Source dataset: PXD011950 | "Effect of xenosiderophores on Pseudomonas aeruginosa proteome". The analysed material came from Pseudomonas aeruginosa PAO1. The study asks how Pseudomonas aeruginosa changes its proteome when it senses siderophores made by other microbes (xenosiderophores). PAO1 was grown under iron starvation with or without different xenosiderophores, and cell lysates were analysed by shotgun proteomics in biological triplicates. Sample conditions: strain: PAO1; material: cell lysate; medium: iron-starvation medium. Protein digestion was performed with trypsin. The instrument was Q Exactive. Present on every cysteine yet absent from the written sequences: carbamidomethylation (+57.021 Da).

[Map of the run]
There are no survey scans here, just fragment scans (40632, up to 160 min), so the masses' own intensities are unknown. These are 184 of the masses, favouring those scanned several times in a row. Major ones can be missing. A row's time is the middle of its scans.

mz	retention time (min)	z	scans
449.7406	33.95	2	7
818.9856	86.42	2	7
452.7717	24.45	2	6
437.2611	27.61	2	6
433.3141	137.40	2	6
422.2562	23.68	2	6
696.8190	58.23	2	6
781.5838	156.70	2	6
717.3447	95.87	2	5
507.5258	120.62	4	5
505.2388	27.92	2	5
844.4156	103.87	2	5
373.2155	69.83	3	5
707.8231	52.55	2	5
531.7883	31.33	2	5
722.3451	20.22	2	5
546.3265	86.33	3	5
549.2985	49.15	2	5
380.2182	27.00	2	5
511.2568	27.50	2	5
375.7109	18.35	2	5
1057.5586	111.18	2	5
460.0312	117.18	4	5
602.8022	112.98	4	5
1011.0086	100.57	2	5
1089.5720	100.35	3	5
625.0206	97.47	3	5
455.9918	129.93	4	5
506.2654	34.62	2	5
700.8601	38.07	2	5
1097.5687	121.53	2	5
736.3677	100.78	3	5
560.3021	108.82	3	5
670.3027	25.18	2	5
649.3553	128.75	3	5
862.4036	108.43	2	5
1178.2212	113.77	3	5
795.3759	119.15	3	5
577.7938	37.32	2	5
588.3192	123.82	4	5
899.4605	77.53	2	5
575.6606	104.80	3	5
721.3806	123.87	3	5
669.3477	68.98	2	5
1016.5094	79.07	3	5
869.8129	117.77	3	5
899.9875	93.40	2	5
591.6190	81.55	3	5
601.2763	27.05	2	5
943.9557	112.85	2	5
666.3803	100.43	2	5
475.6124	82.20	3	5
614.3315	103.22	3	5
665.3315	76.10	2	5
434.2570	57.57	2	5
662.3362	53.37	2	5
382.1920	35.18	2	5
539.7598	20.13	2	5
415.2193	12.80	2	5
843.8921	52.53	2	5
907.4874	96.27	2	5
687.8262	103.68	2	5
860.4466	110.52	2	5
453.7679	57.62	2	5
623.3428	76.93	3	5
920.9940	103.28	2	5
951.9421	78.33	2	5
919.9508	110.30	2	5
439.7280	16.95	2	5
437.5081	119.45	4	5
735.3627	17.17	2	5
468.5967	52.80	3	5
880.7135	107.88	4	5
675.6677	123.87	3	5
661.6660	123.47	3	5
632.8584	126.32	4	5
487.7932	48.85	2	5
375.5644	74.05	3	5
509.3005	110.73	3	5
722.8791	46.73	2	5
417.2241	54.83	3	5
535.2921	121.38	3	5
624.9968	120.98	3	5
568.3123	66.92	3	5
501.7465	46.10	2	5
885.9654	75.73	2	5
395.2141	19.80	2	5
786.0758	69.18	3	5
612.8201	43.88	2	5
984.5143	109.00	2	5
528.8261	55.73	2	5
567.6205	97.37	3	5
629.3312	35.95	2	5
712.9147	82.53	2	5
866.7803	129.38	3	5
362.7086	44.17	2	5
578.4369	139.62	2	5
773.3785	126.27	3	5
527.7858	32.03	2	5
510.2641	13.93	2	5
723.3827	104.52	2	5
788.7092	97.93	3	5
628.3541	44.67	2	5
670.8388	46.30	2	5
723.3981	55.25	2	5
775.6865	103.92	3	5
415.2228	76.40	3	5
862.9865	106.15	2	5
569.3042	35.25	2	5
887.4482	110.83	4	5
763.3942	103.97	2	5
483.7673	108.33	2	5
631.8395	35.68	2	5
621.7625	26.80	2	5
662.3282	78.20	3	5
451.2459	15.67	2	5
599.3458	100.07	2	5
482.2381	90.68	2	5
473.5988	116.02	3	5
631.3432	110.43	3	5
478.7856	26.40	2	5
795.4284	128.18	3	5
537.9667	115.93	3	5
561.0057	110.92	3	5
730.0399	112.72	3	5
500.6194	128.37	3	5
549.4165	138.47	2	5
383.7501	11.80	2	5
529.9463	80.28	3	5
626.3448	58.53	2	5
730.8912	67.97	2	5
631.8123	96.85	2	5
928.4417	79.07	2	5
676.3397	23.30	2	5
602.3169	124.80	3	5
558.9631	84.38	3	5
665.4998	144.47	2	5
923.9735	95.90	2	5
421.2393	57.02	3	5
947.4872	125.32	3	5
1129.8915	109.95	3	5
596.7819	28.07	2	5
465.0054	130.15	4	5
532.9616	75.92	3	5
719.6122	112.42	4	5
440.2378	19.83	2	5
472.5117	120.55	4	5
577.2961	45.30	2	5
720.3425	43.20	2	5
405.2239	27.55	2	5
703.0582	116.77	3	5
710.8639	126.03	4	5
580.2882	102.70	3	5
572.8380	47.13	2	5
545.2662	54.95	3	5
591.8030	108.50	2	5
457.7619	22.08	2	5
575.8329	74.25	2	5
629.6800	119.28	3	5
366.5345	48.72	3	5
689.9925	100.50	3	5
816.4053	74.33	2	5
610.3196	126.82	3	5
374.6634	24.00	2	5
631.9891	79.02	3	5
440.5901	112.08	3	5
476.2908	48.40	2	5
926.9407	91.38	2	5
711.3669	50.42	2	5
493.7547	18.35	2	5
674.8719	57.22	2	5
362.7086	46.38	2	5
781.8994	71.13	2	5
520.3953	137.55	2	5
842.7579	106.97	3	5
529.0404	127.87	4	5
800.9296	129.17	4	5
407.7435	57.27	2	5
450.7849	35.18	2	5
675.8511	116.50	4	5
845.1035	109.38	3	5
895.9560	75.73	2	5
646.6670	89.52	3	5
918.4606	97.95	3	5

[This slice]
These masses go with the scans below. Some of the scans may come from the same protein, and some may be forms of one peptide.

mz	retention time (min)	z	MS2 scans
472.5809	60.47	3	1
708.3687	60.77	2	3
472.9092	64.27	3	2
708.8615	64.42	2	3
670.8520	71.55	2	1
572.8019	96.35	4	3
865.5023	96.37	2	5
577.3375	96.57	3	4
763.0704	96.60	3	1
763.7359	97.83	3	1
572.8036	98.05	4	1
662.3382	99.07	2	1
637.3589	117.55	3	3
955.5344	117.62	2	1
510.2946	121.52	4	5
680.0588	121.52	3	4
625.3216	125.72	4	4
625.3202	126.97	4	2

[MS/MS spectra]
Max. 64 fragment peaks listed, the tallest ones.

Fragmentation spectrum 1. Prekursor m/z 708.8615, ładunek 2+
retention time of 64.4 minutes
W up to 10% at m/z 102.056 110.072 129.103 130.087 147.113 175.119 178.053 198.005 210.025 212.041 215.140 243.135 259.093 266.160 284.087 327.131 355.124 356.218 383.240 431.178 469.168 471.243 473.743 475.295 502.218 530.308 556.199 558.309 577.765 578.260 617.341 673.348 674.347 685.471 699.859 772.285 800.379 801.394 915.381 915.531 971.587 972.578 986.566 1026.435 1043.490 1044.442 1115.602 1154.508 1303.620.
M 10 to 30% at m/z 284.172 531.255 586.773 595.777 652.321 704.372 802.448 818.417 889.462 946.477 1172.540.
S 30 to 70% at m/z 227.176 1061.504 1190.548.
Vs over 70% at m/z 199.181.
Rank 1: LLEN(deam)GANSSFVHK
Estimated confidence: high
Next best: nothing close
Labelled peaks: imm E 102.056, imm H 110.072, y1-H2O 129.103, y1-NH3 130.087, y1 147.113, a2 199.181, int(LE-CO) 215.140, b2 227.176, int(LE) 243.135, y2-H2O 266.160, y2 284.172, b3 356.218, y3 383.240, b4 471.243, y9²⁺ 473.743, y4 530.308, y10²⁺ 531.255, y11-H2O²⁺ 586.773, y11²⁺ 595.777, y5 617.341, y12²⁺ 652.321, p-H2O²⁺ 699.859, y6 704.372, b8 800.379, y7-NH3 801.394, y7 818.417, y8 889.462, y9 946.477, y10-H2O 1043.490, y10 1061.504, y11-H2O 1172.540, y11 1190.548, y12 1303.620

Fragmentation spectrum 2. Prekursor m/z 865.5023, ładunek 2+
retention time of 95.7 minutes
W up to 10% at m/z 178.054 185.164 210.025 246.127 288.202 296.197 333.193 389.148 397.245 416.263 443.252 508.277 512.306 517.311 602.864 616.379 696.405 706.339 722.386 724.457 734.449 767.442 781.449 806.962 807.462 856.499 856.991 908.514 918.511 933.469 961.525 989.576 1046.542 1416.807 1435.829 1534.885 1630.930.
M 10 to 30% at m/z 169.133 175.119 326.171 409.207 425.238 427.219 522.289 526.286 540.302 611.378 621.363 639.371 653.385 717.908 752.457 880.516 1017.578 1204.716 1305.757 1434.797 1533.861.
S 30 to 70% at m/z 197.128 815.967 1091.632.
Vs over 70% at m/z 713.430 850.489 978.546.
Rank 1: VPVETLIQHPVTQLR
Estimated confidence: high
Next best: nothing close
Labelled peaks: a2 169.133, y1 175.119, b2 197.128, y2 288.202, b3 296.197, int(PVE) 326.171, a4 397.245, y3 416.263, b4 425.238, int(PVET) 427.219, int(VETL) 443.252, b5-H2O 508.277, y4 517.311, b5 526.286, int(PVETL) 540.302, y10²⁺ 602.864, a6 611.378, y5 616.379, b6-H2O 621.363, b6 639.371, y11²⁺ 653.385, y6-NH3 696.405, y6 713.430, y12²⁺ 717.908, a7 724.457, b7-H2O 734.449, b7 752.457, y13²⁺ 767.442, y14-H2O²⁺ 806.962, y14-NH3²⁺ 807.462, y14²⁺ 815.967, y7 850.489, p-H2O²⁺ 856.499, p-NH3²⁺ 856.991, b8 880.516, y8-NH3 961.525, y8 978.546, a9 989.576, b9 1017.578, y9 1091.632, y10 1204.716, y11 1305.757, y12-H2O 1416.807, y12 1434.797, y13 1533.861, y14 1630.930

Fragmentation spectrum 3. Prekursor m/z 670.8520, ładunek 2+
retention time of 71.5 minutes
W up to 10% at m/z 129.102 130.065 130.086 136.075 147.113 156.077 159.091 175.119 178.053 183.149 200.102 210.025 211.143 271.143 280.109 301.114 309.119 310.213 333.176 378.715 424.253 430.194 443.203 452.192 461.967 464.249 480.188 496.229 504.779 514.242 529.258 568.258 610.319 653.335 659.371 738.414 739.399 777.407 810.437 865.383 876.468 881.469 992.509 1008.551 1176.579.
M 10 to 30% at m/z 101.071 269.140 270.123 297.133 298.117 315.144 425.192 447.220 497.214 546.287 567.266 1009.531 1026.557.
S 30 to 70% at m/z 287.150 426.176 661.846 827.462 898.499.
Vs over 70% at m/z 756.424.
Rank 1: QWQAAPIVNGEK
Estimated confidence: high
Next best: nothing close
Labelled peaks: a1 101.071, y1-H2O 129.102, y1-NH3 130.086, y1 147.113, imm W 159.091, int(PI-CO) 183.149, int(QA) 200.102, int(PI) 211.143, a2 287.150, b2-H2O 297.133, b2-NH3 298.117, int(NGE) 301.114, int(PIV) 310.213, b2 315.144, y3 333.176, y7²⁺ 378.715, int(PIVN) 424.253, b3-H2O 425.192, b3-NH3 426.176, y4-NH3 430.194, b3 443.203, y4 447.220, b4-H2O 496.229, b4-NH3 497.214, y10-H2O²⁺ 504.779, b4 514.242, y5-NH3 529.258, y5 546.287, b5-H2O 567.266, int(PIVNGE) 610.319, y6 659.371, p-H2O²⁺ 661.846, y7-H2O 738.414, y7-NH3 739.399, y7 756.424, b7-H2O 777.407, y8-NH3 810.437, y8 827.462, b8-H2O 876.468, y9-NH3 881.469, y9 898.499, y10-H2O 1008.551, y10-NH3 1009.531, y10 1026.557, b11-H2O 1176.579

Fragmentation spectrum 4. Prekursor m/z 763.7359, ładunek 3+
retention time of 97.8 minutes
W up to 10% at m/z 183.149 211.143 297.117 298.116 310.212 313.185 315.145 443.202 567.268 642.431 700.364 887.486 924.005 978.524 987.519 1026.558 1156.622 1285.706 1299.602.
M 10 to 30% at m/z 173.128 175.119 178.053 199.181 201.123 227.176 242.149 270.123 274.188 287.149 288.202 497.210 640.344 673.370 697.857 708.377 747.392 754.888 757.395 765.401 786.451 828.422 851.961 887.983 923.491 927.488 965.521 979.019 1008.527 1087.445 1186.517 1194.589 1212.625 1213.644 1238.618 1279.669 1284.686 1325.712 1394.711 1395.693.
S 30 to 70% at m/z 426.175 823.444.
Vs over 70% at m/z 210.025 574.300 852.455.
Rank 1: QWQAAPIVN(deam)GEKLSGPAHEVR via the M+1 peak
Estimated confidence: fairly high
Next best: nothing close
Labelled peaks: y1 175.119, y2 274.188, a2 287.149, b2-NH3 298.116, int(PIV) 310.212, b2 315.145, b3-NH3 426.175, b3 443.202, b4-NH3 497.210, b5-H2O 567.268, y12²⁺ 640.344, y13²⁺ 697.857, y6 708.377, y14²⁺ 747.392, p-H2O³⁺ 757.395, y7 765.401, y16²⁺ 852.455, y17²⁺ 887.983, y18²⁺ 923.491, y9 965.521, y19-H2O²⁺ 978.524, y19-NH3²⁺ 979.019, y19²⁺ 987.519, y12 1279.669, y13 1394.711

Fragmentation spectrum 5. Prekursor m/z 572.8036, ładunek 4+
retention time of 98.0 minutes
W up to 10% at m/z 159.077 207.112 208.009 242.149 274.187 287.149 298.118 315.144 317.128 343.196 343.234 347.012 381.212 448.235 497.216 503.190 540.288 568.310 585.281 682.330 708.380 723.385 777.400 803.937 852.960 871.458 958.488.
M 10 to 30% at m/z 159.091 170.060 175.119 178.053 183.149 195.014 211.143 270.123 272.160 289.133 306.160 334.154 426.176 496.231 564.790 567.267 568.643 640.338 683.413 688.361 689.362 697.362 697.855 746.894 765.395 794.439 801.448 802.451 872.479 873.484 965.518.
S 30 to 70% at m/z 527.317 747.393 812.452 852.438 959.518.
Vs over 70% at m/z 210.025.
Rank 1: QWQAAPIVN(deam)GEKLSGPAHEVR
Estimated confidence: low
Next best: QWQAAPIVNGEKLSGPAHEVR via the M+1 peak (very low)
Labelled peaks (first sequence): imm W 159.091, y1 175.119, y2 274.187, a2 287.149, b2-NH3 298.118, b2 315.144, b3-NH3 426.176, b4-H2O 496.231, b4-NH3 497.216, y4 540.288, b5-H2O 567.267, y16³⁺ 568.643, b5 585.281, y12²⁺ 640.338, b6 682.330, y13²⁺ 697.855, y6 708.380, y14²⁺ 747.393, y7 765.395, b7-H2O 777.400, y15²⁺ 803.937, y8 852.438, y9 965.518

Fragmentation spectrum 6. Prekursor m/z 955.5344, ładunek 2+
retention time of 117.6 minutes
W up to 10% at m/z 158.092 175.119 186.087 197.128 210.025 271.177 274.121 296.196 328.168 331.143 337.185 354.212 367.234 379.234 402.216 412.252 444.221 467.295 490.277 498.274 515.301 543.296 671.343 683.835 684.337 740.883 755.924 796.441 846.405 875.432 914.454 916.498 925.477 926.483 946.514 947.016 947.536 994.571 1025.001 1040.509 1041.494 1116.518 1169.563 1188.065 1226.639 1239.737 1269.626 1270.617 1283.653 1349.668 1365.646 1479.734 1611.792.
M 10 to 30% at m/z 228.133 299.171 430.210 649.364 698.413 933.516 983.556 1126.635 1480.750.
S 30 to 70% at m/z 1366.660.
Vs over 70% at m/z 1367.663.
Rank 1: TLANDRIPLPQAIFGAGR
Estimated confidence: fairly high
Next best: nothing close
Labelled peaks: y1-NH3 158.092, y1 175.119, b2-H2O 197.128, y10²⁺ 515.301, b6 671.343, y13²⁺ 698.413, y14²⁺ 755.924, y9 916.498, p-H2O²⁺ 946.514, p-NH3²⁺ 947.016, b9 994.571, y11 1126.635, y12 1239.737
Probably mixed in: GVAAMLPTQDEFPYTIR (2+, m/z 954.98): b3 228.133, b4 299.171, b5 430.210, b6 543.296, y5 649.364, y7 925.477, y8 1040.509, y11 1366.660

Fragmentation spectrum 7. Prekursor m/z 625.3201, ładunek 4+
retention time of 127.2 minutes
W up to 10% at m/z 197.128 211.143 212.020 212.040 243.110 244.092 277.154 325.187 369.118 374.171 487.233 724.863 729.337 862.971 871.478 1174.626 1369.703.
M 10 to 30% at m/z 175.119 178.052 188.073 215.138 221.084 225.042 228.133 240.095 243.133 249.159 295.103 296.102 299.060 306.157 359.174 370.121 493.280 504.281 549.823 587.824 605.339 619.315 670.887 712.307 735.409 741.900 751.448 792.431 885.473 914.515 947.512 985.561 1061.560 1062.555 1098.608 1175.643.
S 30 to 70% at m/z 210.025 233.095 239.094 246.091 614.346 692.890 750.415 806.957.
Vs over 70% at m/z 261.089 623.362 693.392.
Rank 1: MNIQNQWNELELAYKPHLTR
Estimated confidence: high
Next best: nothing close
Labelled peaks: y1 175.119, b2 246.091, b3 359.174, b4 487.233, y8²⁺ 493.280, y9²⁺ 549.823, y10-H2O²⁺ 605.339, y10²⁺ 614.346, y5 623.362, y11²⁺ 670.887, b6-NH3 712.307, b6 729.337, y12²⁺ 735.409, y13²⁺ 792.431, y14²⁺ 885.473, y7 914.515, y8 985.561

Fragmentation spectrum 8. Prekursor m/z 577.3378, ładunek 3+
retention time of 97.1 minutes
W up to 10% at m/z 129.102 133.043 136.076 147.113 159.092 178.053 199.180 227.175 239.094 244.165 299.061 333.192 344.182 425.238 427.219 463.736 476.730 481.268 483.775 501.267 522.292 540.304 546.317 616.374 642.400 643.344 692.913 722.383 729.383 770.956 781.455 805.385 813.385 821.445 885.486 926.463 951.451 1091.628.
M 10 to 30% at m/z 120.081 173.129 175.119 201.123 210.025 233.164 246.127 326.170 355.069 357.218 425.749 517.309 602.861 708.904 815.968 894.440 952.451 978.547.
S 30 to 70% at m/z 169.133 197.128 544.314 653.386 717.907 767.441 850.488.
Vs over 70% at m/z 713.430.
The same neutral mass as scan 2, in a different charge state. The peaks in common include scan 2's y7, y8, y9, y10²⁺, y11²⁺, y12²⁺, y13²⁺ and y14²⁺.
Rank 1: VPVETLIQHPVTQLR
Estimated confidence: high
Next best: nothing close
Labelled peaks: a2 169.133, int(VT-CO) 173.129, y1 175.119, b2 197.128, int(LI-CO) 199.180, int(VT) 201.123, int(LI) 227.175, int(PVE) 326.170, int(ETL) 344.182, y6²⁺ 357.218, b4 425.238, y7²⁺ 425.749, int(PVET) 427.219, y8-NH3²⁺ 481.268, y4 517.309, int(PVETL) 540.304, y14³⁺ 544.314, y9²⁺ 546.317, y10²⁺ 602.861, y5 616.374, y11²⁺ 653.386, y12-H2O²⁺ 708.904, y6 713.430, y12²⁺ 717.907, y13²⁺ 767.441, y14²⁺ 815.968, y7 850.488, y8 978.547, y9 1091.628

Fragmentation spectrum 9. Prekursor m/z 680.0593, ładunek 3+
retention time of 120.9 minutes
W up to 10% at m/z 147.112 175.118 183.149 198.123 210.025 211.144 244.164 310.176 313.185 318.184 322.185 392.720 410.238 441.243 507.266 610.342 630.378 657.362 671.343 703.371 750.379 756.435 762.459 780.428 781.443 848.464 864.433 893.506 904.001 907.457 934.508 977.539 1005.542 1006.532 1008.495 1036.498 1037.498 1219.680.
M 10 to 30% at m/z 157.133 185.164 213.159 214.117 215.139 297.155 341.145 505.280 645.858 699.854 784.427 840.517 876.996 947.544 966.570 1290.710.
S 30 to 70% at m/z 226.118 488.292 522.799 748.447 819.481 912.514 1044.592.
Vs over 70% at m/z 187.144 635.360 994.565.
Compared with scan 6, the neutral mass is about 128.10 Da heavier. Recurring here: that scan's b6 and b9. Shifted by that mass, divided by the ion's charge: scan 6's y9 to 1044.592 (y10 here), y13²⁺ to 762.459 (y14²⁺ here).
Rank 1: TLANDRIPLPQAIFGAGRK
Estimated confidence: high
Next best: nothing close
Labelled peaks: y1 147.112, int(IP-CO) 183.149, a2 187.144, int(PQ-CO) 198.123, int(IP) 211.144, b2 215.139, int(PQ) 226.118, int(PQA) 297.155, int(QAI) 313.185, y6²⁺ 318.184, b7²⁺ 392.720, int(LPQA) 410.238, b8²⁺ 441.243, y5 488.292, y10²⁺ 522.799, b11²⁺ 610.342, y6 635.360, b12²⁺ 645.858, b6 671.343, y7 748.447, a7 756.435, y14²⁺ 762.459, b7 784.427, y8 819.481, y16²⁺ 876.996, y17-NH3²⁺ 904.001, y17²⁺ 912.514, y9 947.544, a9 966.570, b9-NH3 977.539, b9 994.565, y10 1044.592, b11 1219.680, b12 1290.710

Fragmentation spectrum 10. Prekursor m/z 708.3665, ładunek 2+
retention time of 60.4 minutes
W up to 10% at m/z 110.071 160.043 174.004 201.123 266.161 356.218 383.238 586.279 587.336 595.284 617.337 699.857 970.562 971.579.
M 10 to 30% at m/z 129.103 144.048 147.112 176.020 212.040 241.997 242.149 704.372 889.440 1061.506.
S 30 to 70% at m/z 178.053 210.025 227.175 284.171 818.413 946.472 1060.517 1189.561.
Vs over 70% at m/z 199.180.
Against scan 1, this peptide measures about 0.99 Da lighter. Shared peaks include scan 1's b3, y1, y2, y3, y5, y6, y7 and y9. Moved by the same mass, divided by the ion's charge: that scan's y10 to 1060.517, y11 to 1189.561, y11²⁺ to 595.284.
Rank 1: LLENGANSSFVHK
Estimated confidence: high
Next best: nothing close
Labelled peaks: imm H 110.071, y1-H2O 129.103, y1 147.112, a2 199.180, b2 227.175, y2-H2O 266.161, y2 284.171, b3 356.218, y3 383.238, y11-H2O²⁺ 586.279, y11²⁺ 595.284, y5 617.337, p-NH3²⁺ 699.857, y6 704.372, y7 818.413, y8 889.440, y9 946.472, y10 1060.517, y11 1189.561

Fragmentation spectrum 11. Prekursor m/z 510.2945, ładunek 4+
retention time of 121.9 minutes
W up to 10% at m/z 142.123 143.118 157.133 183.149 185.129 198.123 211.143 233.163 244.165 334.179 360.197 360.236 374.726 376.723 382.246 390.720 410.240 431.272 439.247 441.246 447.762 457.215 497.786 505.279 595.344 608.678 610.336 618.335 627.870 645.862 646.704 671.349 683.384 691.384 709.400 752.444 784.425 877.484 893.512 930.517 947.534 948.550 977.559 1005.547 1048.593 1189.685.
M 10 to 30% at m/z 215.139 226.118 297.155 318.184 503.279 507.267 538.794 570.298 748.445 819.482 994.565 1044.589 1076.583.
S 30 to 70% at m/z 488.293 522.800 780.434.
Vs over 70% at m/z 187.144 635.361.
The same neutral mass as scan 9, at another charge. Shared peaks include that scan's y5, y6, y6²⁺, y7, y8, y9, y10 and y10²⁺.
Rank 1: TLANDRIPLPQAIFGAGRK
Estimated confidence: high
Next best: nothing close
Labelled peaks: int(LA-CO) 157.133, int(IP-CO) 183.149, int(LA) 185.129, a2 187.144, int(PQ-CO) 198.123, int(IP) 211.143, b2 215.139, int(PQ) 226.118, int(PQA) 297.155, y6²⁺ 318.184, y3 360.236, y7²⁺ 374.726, y8²⁺ 410.240, y4 431.272, b8²⁺ 441.246, int(ANDR) 457.215, y5 488.293, b9²⁺ 497.786, y10²⁺ 522.800, y17³⁺ 608.678, b11²⁺ 610.336, y6-NH3 618.335, y12²⁺ 627.870, y6 635.361, b12²⁺ 645.862, b6 671.349, y7 748.445, b7 784.425, y8 819.482, y9-NH3 930.517, y9 947.534, b9 994.565, y10 1044.589

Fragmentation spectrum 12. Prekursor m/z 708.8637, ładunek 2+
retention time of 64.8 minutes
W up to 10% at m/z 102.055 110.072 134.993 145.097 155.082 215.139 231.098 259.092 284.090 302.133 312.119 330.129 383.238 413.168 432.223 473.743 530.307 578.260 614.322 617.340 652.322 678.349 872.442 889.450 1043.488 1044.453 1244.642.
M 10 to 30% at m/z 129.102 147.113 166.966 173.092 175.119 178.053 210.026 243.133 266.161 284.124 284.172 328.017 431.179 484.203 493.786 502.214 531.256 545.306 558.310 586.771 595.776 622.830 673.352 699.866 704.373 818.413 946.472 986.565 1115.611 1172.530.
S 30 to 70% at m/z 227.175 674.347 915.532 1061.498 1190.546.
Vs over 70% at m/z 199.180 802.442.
The same precursor as scan 1 and at about the same time. Recurring here: that scan's y8, y9, y9²⁺, y10, y10²⁺, y11, y11²⁺ and y12²⁺.
Rank 1: LLEN(deam)GANSSFVHK
Estimated confidence: high
Next best: nothing close
Labelled peaks: imm E 102.055, imm H 110.072, y1-H2O 129.102, y1 147.113, a2 199.180, int(LE-CO) 215.139, b2 227.175, int(LE) 243.133, y2-H2O 266.161, y2 284.172, y3 383.238, y9²⁺ 473.743, y4 530.307, y10²⁺ 531.256, y11-H2O²⁺ 586.771, y11²⁺ 595.776, y5 617.340, y12²⁺ 652.322, y6 704.373, y7 818.413, y8 889.450, y9 946.472, y10-H2O 1043.488, y10 1061.498, y11-H2O 1172.530, y11 1190.546

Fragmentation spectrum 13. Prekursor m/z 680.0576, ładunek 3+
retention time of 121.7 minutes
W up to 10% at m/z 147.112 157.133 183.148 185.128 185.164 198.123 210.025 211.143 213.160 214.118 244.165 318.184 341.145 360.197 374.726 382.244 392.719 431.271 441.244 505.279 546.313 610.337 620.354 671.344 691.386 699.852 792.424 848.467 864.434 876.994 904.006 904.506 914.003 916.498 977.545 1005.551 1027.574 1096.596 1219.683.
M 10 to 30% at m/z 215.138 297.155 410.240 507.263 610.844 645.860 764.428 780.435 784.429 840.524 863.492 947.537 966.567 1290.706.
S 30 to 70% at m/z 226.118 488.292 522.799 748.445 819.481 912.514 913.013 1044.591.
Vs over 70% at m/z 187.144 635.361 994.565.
The same neutral mass as scan 11, in a different charge state and at about the same time. The peaks in common include scan 11's y6²⁺, y7, y7²⁺, y8, y8²⁺, y9, y10 and y10²⁺.
Rank 1: TLANDRIPLPQAIFGAGRK
Estimated confidence: high
Next best: nothing close
Labelled peaks: y1 147.112, int(LA-CO) 157.133, int(IP-CO) 183.148, int(LA) 185.128, a2 187.144, int(PQ-CO) 198.123, int(IP) 211.143, b2 215.138, int(PQ) 226.118, int(PQA) 297.155, y6²⁺ 318.184, y7²⁺ 374.726, b7²⁺ 392.719, y8²⁺ 410.240, y4 431.271, b8²⁺ 441.244, y5 488.292, y10²⁺ 522.799, b10²⁺ 546.313, b11²⁺ 610.337, b11²⁺ iso1 610.844, y6 635.361, b12²⁺ 645.860, b6 671.344, y7 748.445, b7 784.429, y8 819.481, y16²⁺ 876.994, y17-NH3²⁺ 904.006, y17-NH3²⁺ iso1 904.506, y17²⁺ 912.514, y17²⁺ iso1 913.013, y9 947.537, a9 966.567, b9-NH3 977.545, b9 994.565, y10-NH3 1027.574, y10 1044.591, b11 1219.683, b12 1290.706

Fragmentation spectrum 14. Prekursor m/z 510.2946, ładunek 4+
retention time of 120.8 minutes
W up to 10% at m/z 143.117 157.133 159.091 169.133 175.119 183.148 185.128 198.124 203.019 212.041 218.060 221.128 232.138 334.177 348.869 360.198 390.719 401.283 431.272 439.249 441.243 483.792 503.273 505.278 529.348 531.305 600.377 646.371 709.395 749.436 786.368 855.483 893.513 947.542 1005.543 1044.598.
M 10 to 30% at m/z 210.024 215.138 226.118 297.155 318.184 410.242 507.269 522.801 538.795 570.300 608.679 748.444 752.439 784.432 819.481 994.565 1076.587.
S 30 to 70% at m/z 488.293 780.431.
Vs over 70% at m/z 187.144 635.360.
Same precursor as scan 11. Recurring here: scan 11's y6²⁺, y7, y8, y8²⁺, y9, y10, y10²⁺ and y17³⁺.
Rank 1: TLANDRIPLPQAIFGAGRK
Estimated confidence: high
Next best: nothing close
Labelled peaks: int(LA-CO) 157.133, int(LA) 185.128, a2 187.144, int(PQ-CO) 198.124, b2 215.138, int(PQ) 226.118, int(PQA) 297.155, y6²⁺ 318.184, y10³⁺ 348.869, y8²⁺ 410.242, y4 431.272, b8²⁺ 441.243, y5 488.293, y10²⁺ 522.801, y17³⁺ 608.679, y6 635.360, y18³⁺ 646.371, y7 748.444, b7 784.432, y8 819.481, y9 947.542, b9 994.565, y10 1044.598

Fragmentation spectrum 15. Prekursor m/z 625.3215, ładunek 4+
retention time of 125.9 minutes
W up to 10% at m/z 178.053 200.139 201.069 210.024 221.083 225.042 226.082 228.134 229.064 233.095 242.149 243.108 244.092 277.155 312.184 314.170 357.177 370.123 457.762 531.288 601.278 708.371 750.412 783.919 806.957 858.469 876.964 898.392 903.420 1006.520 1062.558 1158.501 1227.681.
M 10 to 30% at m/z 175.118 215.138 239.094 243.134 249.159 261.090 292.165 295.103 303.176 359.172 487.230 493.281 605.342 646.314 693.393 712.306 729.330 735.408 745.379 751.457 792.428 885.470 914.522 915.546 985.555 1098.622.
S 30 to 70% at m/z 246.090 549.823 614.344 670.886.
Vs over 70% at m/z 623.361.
Same precursor as scan 7. The peaks in common include scan 7's y8, y8²⁺, y9²⁺, y10²⁺, y11²⁺, y12²⁺, y13²⁺ and y14²⁺.
Rank 1: MNIQNQWNELELAYKPHLTR
Estimated confidence: high
Next best: nothing close
Labelled peaks: y1 175.118, int(NI-CO) 200.139, int(LT) 215.138, int(NE-H2O) 226.082, int(NI) 228.134, b2-NH3 229.064, int(IQ) 242.149, int(QN) 243.108, int(EL) 243.134, int(NE) 244.092, b2 246.090, int(YK) 292.165, y5-H2O²⁺ 303.176, y5²⁺ 312.184, int(ELA) 314.170, int(NEL) 357.177, b3 359.172, y7²⁺ 457.762, b4 487.230, y8²⁺ 493.281, y9²⁺ 549.823, b5 601.278, y10²⁺ 614.344, y5 623.361, y11²⁺ 670.886, b6-NH3 712.306, b6 729.330, y12²⁺ 735.408, y6 751.457, y13-NH3²⁺ 783.919, y13²⁺ 792.428, y14²⁺ 885.470, b7-NH3 898.392, y7 914.522, y8 985.555, y16²⁺ 1006.520, b9 1158.501, y10 1227.681

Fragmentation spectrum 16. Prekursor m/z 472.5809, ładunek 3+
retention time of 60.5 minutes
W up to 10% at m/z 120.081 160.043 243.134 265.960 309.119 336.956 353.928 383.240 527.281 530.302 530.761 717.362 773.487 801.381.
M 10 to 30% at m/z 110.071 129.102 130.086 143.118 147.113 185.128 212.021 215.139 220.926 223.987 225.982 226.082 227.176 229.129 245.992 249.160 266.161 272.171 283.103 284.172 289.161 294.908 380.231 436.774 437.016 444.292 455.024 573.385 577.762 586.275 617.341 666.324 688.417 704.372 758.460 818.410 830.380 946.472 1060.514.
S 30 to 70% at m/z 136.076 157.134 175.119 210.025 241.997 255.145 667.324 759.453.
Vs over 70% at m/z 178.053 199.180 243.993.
The same neutral mass as scan 10, in a different charge state and at about the same time. Recurring here: scan 10's y1, y2, y3, y5, y6, y7, y9 and y10.
Rank 1: LLENGANSSFVHK
Estimated confidence: high
Next best: nothing close
Labelled peaks: imm H 110.071, imm F 120.081, y1-H2O 129.102, y1-NH3 130.086, y1 147.113, a2 199.180, b2 227.176, y2-H2O 266.161, y2 284.172, y3 383.240, b5 527.281, y4 530.302, y10²⁺ 530.761, y11-H2O²⁺ 586.275, y5 617.341, y6 704.372, y7-NH3 801.381, y7 818.410, y9 946.472, y10 1060.514

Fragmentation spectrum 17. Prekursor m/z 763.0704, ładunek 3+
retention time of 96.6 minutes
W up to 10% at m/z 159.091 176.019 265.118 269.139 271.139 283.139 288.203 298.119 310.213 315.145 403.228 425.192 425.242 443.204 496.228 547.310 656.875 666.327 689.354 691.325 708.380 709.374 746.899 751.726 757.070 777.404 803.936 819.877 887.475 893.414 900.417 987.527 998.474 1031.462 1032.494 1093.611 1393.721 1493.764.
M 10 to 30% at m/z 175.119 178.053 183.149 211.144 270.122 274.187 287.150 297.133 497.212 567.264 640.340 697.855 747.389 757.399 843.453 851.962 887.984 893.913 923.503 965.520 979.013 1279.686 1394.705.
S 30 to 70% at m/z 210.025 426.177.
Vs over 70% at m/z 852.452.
Compared with scan 3, this peptide measures about 946.50 Da heavier. The peaks in common include that scan's b2 and b3. Moved by the same mass, divided by the ion's charge: scan 3's y1 to 1093.611 (y10 here), y3 to 1279.686 (y12 here), y4 to 1393.721 (y13 here), y7²⁺ to 851.962 (y16²⁺ here).
Rank 1: QWQAAPIVNGEKLSGPAHEVR
Estimated confidence: high
Next best: nothing close
Labelled peaks: imm W 159.091, y1 175.119, int(PI-CO) 183.149, int(PI) 211.144, int(QAA) 271.139, y2 274.187, a2 287.150, b2-H2O 297.133, b2-NH3 298.119, int(PIV) 310.213, b2 315.145, y3 403.228, b3-H2O 425.192, b3-NH3 426.177, b3 443.204, b4-H2O 496.228, b4-NH3 497.212, y10²⁺ 547.310, b5-H2O 567.264, y12²⁺ 640.340, y6 708.380, b13-H2O²⁺ 709.374, y14²⁺ 746.899, y7-H2O 747.389, p-H2O³⁺ 757.070, p-NH3³⁺ 757.399, b7-H2O 777.404, y16-NH3²⁺ 843.453, y16²⁺ 851.962, y17²⁺ 887.475, y9 965.520, y10 1093.611, y12 1279.686, y13 1393.721

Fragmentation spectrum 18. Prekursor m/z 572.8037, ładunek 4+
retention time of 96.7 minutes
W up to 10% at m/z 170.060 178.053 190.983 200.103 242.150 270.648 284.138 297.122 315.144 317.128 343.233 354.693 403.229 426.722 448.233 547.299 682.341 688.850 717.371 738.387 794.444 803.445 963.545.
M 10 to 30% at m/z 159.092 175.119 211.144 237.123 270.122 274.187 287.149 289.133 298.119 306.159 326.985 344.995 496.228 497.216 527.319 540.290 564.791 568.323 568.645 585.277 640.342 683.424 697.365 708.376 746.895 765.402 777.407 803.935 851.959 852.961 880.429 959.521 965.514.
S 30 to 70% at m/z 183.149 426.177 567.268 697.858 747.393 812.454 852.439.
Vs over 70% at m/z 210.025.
Rank 1: QWQAAPIVNGEKLSGPAHEVR via the M+1 peak
Estimated confidence: medium
Next best: QWQAAPIVN(deam)GEKLSGPAHEVR (very low)
Labelled peaks (first sequence): imm W 159.092, y1 175.119, int(PI-CO) 183.149, int(QA) 200.103, int(PI) 211.144, y4²⁺ 270.648, y2 274.187, a2 287.149, b2-NH3 298.119, b2 315.144, y6²⁺ 354.693, y3 403.229, b3-NH3 426.177, y8²⁺ 426.722, b4-H2O 496.228, b4-NH3 497.216, y4 540.290, b5-H2O 567.268, b5 585.277, y12²⁺ 640.342, b6 682.341, y13-NH3²⁺ 688.850, y13²⁺ 697.365, y6 708.376, y14-NH3²⁺ 738.387, y14²⁺ 746.895, y7-H2O 747.393, y7 765.402, b7-H2O 777.407, y15-H2O²⁺ 794.444, y15²⁺ 803.445, y16²⁺ 851.959, y8 852.439, y9 965.514

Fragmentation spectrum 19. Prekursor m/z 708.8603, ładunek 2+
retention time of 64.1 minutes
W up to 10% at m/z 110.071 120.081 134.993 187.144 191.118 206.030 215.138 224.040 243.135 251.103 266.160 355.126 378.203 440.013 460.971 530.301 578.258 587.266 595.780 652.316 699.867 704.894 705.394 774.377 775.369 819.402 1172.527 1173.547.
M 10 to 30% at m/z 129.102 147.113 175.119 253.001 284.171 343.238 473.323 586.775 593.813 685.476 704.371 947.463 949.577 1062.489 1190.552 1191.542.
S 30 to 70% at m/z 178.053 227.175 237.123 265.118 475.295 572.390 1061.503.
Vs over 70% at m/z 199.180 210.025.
The same precursor as scan 1 and at about the same time. A modification may sit on another residue here, which would move the fragments between the two sites. Shared peaks include scan 1's y1, y2, y4, y6, y10, y11, y11²⁺ and y12²⁺.
Rank 1: LLENGAN(deam)SSFVHK
Estimated confidence: high
Next best: nothing close
Labelled peaks: imm H 110.071, imm F 120.081, y1-H2O 129.102, y1 147.113, a2 199.180, b2 227.175, y2-H2O 266.160, y2 284.171, y4 530.301, y11-H2O²⁺ 586.775, y11-NH3²⁺ 587.266, y11²⁺ 595.780, y12²⁺ 652.316, y6 704.371, y7 819.402, y9 947.463, y10 1061.503, y11-H2O 1172.527, y11 1190.552

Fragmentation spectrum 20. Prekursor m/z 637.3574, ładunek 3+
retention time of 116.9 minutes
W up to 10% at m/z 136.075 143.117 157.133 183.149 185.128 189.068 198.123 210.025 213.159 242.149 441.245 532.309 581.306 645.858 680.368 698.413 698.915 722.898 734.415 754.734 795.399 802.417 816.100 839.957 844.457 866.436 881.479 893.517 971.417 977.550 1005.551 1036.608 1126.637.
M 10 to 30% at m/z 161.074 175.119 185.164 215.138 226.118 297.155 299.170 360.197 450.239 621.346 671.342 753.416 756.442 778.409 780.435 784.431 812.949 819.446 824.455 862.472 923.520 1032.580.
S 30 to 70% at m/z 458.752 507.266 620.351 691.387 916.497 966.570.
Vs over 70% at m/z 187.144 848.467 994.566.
The same neutral mass as scan 6, in a different charge state. The peaks in common include scan 6's b6, b9, y1, y9, y11 and y13²⁺.
Rank 1: TLANDRIPLPQAIFGAGR
Estimated confidence: high
Next best: nothing close
Labelled peaks: int(LA-CO) 157.133, y1 175.119, int(LA) 185.128, a2 187.144, int(PQ-CO) 198.123, b2 215.138, int(PQ) 226.118, int(PQA) 297.155, int(LAN) 299.170, y4 360.197, b8²⁺ 441.245, y9-NH3²⁺ 450.239, y9²⁺ 458.752, y5 507.266, y6 620.351, b12²⁺ 645.858, b6 671.342, y7 691.387, y13²⁺ 698.413, y13²⁺ iso1 698.915, b7 784.431, y8-NH3 802.417, y15²⁺ 812.949, y8 819.446, y16²⁺ 848.467, b8 881.479, y9 916.497, a9 966.570, b9 994.566, y11 1126.637

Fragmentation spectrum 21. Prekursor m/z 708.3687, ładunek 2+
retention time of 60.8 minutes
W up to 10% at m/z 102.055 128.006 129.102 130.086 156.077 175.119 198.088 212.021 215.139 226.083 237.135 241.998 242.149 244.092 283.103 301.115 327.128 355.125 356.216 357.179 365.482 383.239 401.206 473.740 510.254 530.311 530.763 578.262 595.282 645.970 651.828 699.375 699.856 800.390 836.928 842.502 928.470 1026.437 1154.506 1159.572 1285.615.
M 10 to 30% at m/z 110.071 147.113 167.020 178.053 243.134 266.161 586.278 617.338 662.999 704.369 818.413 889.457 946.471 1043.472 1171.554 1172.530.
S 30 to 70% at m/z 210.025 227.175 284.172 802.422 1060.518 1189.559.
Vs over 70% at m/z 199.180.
Same neutral mass as scan 16, at another charge and at about the same time. Recurring here: scan 16's y3, y4, y5, y6, y7, y9, y10 and y10²⁺.
Rank 1: LLENGANSSFVHK
Estimated confidence: high
Next best: nothing close
Labelled peaks: imm E 102.055, imm H 110.071, y1-H2O 129.102, y1-NH3 130.086, y1 147.113, a2 199.180, int(LE-CO) 215.139, int(EN-H2O) 226.083, b2 227.175, int(VH) 237.135, int(LE) 243.134, int(EN) 244.092, y2-H2O 266.161, int(ENG-H2O) 283.103, y2 284.172, int(ENG) 301.115, b3 356.216, int(LEN) 357.179, y3 383.239, y9²⁺ 473.740, b5-NH3 510.254, y4 530.311, y10²⁺ 530.763, y11-H2O²⁺ 586.278, y11²⁺ 595.282, y5 617.338, y12²⁺ 651.828, p-NH3²⁺ 699.856, y6 704.369, y7 818.413, y8 889.457, y9-H2O 928.470, y9 946.471, y10 1060.518, y11-H2O 1171.554, y11-NH3 1172.530, y11 1189.559, y12-NH3 1285.615

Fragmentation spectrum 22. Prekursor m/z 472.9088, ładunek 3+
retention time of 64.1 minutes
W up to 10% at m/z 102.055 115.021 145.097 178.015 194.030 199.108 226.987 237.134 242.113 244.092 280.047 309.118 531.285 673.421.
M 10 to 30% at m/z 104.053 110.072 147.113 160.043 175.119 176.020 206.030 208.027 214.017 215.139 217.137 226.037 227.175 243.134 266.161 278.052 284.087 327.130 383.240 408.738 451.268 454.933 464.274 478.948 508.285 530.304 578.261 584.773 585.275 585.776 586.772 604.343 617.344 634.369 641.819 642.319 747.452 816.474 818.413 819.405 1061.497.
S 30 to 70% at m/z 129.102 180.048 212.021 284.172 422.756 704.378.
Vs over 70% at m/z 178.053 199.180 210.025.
The same neutral mass as scan 19, in a different charge state and at about the same time. A modification may sit on another residue here, which would move the fragments between the two sites. Recurring here: scan 19's b2, y1, y2, y4, y6 and y10.
Rank 1: LLEN(deam)GANSSFVHK
Estimated confidence: fairly high
Next best: LLENGAN(deam)SSFVHK (very low)
Labelled peaks (first sequence): imm E 102.055, imm H 110.072, y1-H2O 129.102, y1 147.113, a2 199.180, b2 227.175, int(N(deam)GA) 244.092, y2-H2O 266.161, y2 284.172, y3 383.240, y4 530.304, y11-H2O²⁺ 586.772, y5 617.344, y6 704.378, y7 818.413, y10 1061.497

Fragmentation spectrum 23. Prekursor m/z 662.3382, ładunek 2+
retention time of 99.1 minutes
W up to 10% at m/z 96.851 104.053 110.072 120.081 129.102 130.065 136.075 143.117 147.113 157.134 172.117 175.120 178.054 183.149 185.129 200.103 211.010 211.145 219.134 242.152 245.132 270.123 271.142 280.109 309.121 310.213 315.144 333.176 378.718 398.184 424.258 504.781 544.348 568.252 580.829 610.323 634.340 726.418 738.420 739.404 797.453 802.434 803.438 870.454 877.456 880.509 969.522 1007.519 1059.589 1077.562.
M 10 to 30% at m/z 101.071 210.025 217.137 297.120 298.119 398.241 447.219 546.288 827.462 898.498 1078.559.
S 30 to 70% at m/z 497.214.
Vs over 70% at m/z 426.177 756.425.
Against scan 3, the neutral mass is about 17.03 Da lighter. Recurring here: that scan's y1, y3, y4, y5, y7, y7²⁺, y8 and y9. Moved by the same mass: scan 3's b2 to 298.119, b3 to 426.177, b4 to 497.214.
Rank 1: (pyro)-QWQAAPIVNGEK
Estimated confidence: high
Next best: nothing close
Labelled peaks: imm Q 101.071, y1-H2O 129.102, y1 147.113, int(PI-CO) 183.149, int(QA) 200.103, int(PI) 211.145, a2 270.123, int(QAA) 271.142, b2-H2O 280.109, b2 298.119, int(PIV) 310.213, int(WQ) 315.144, y3 333.176, y7²⁺ 378.718, a3 398.184, int(PIVN) 424.258, b3 426.177, y4 447.219, b4 497.214, y10-H2O²⁺ 504.781, y5 546.288, b5 568.252, int(PIVNGE) 610.323, y7-H2O 738.420, y7-NH3 739.404, y7 756.425, y8 827.462, b8 877.456, y9 898.498

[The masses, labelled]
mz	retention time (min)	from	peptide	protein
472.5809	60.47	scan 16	LLENGANSSFVHK	putA
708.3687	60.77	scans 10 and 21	LLENGANSSFVHK	putA
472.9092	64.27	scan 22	LLEN(deam)GANSSFVHK (site uncertain)	putA
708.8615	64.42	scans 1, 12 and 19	LLEN(deam)GANSSFVHK	putA
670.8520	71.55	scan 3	QWQAAPIVNGEK	putA
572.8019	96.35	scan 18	QWQAAPIVNGEKLSGPAHEVR via the M+1 peak (uncertain)	putA
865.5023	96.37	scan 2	VPVETLIQHPVTQLR	putA
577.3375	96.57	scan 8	VPVETLIQHPVTQLR	putA
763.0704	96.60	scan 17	QWQAAPIVNGEKLSGPAHEVR	putA
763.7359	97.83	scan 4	QWQAAPIVN(deam)GEKLSGPAHEVR via the M+1 peak	putA
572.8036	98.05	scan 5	QWQAAPIVN(deam)GEKLSGPAHEVR (uncertain)	putA
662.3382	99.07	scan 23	(pyro)-QWQAAPIVNGEK	putA
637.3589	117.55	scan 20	TLANDRIPLPQAIFGAGR	putA
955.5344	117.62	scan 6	TLANDRIPLPQAIFGAGR	putA
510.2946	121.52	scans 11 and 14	TLANDRIPLPQAIFGAGRK	putA
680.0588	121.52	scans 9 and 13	TLANDRIPLPQAIFGAGRK	putA
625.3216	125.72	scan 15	MNIQNQWNELELAYKPHLTR	putA
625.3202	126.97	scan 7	MNIQNQWNELELAYKPHLTR	putA

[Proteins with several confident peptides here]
- Scans 1, 2, 3, 4, 5, 6, 7, 8, 9, 10, 11, 12, 13, 14, 15, 16, 17, 18, 19, 20, 21, 22 and 23: 7 peptides of Bifunctional protein PutA (putA, Q9I5F6). These scans cover residues 485-497, 503-517, 521-539 and 546-586 of its 1060 residues.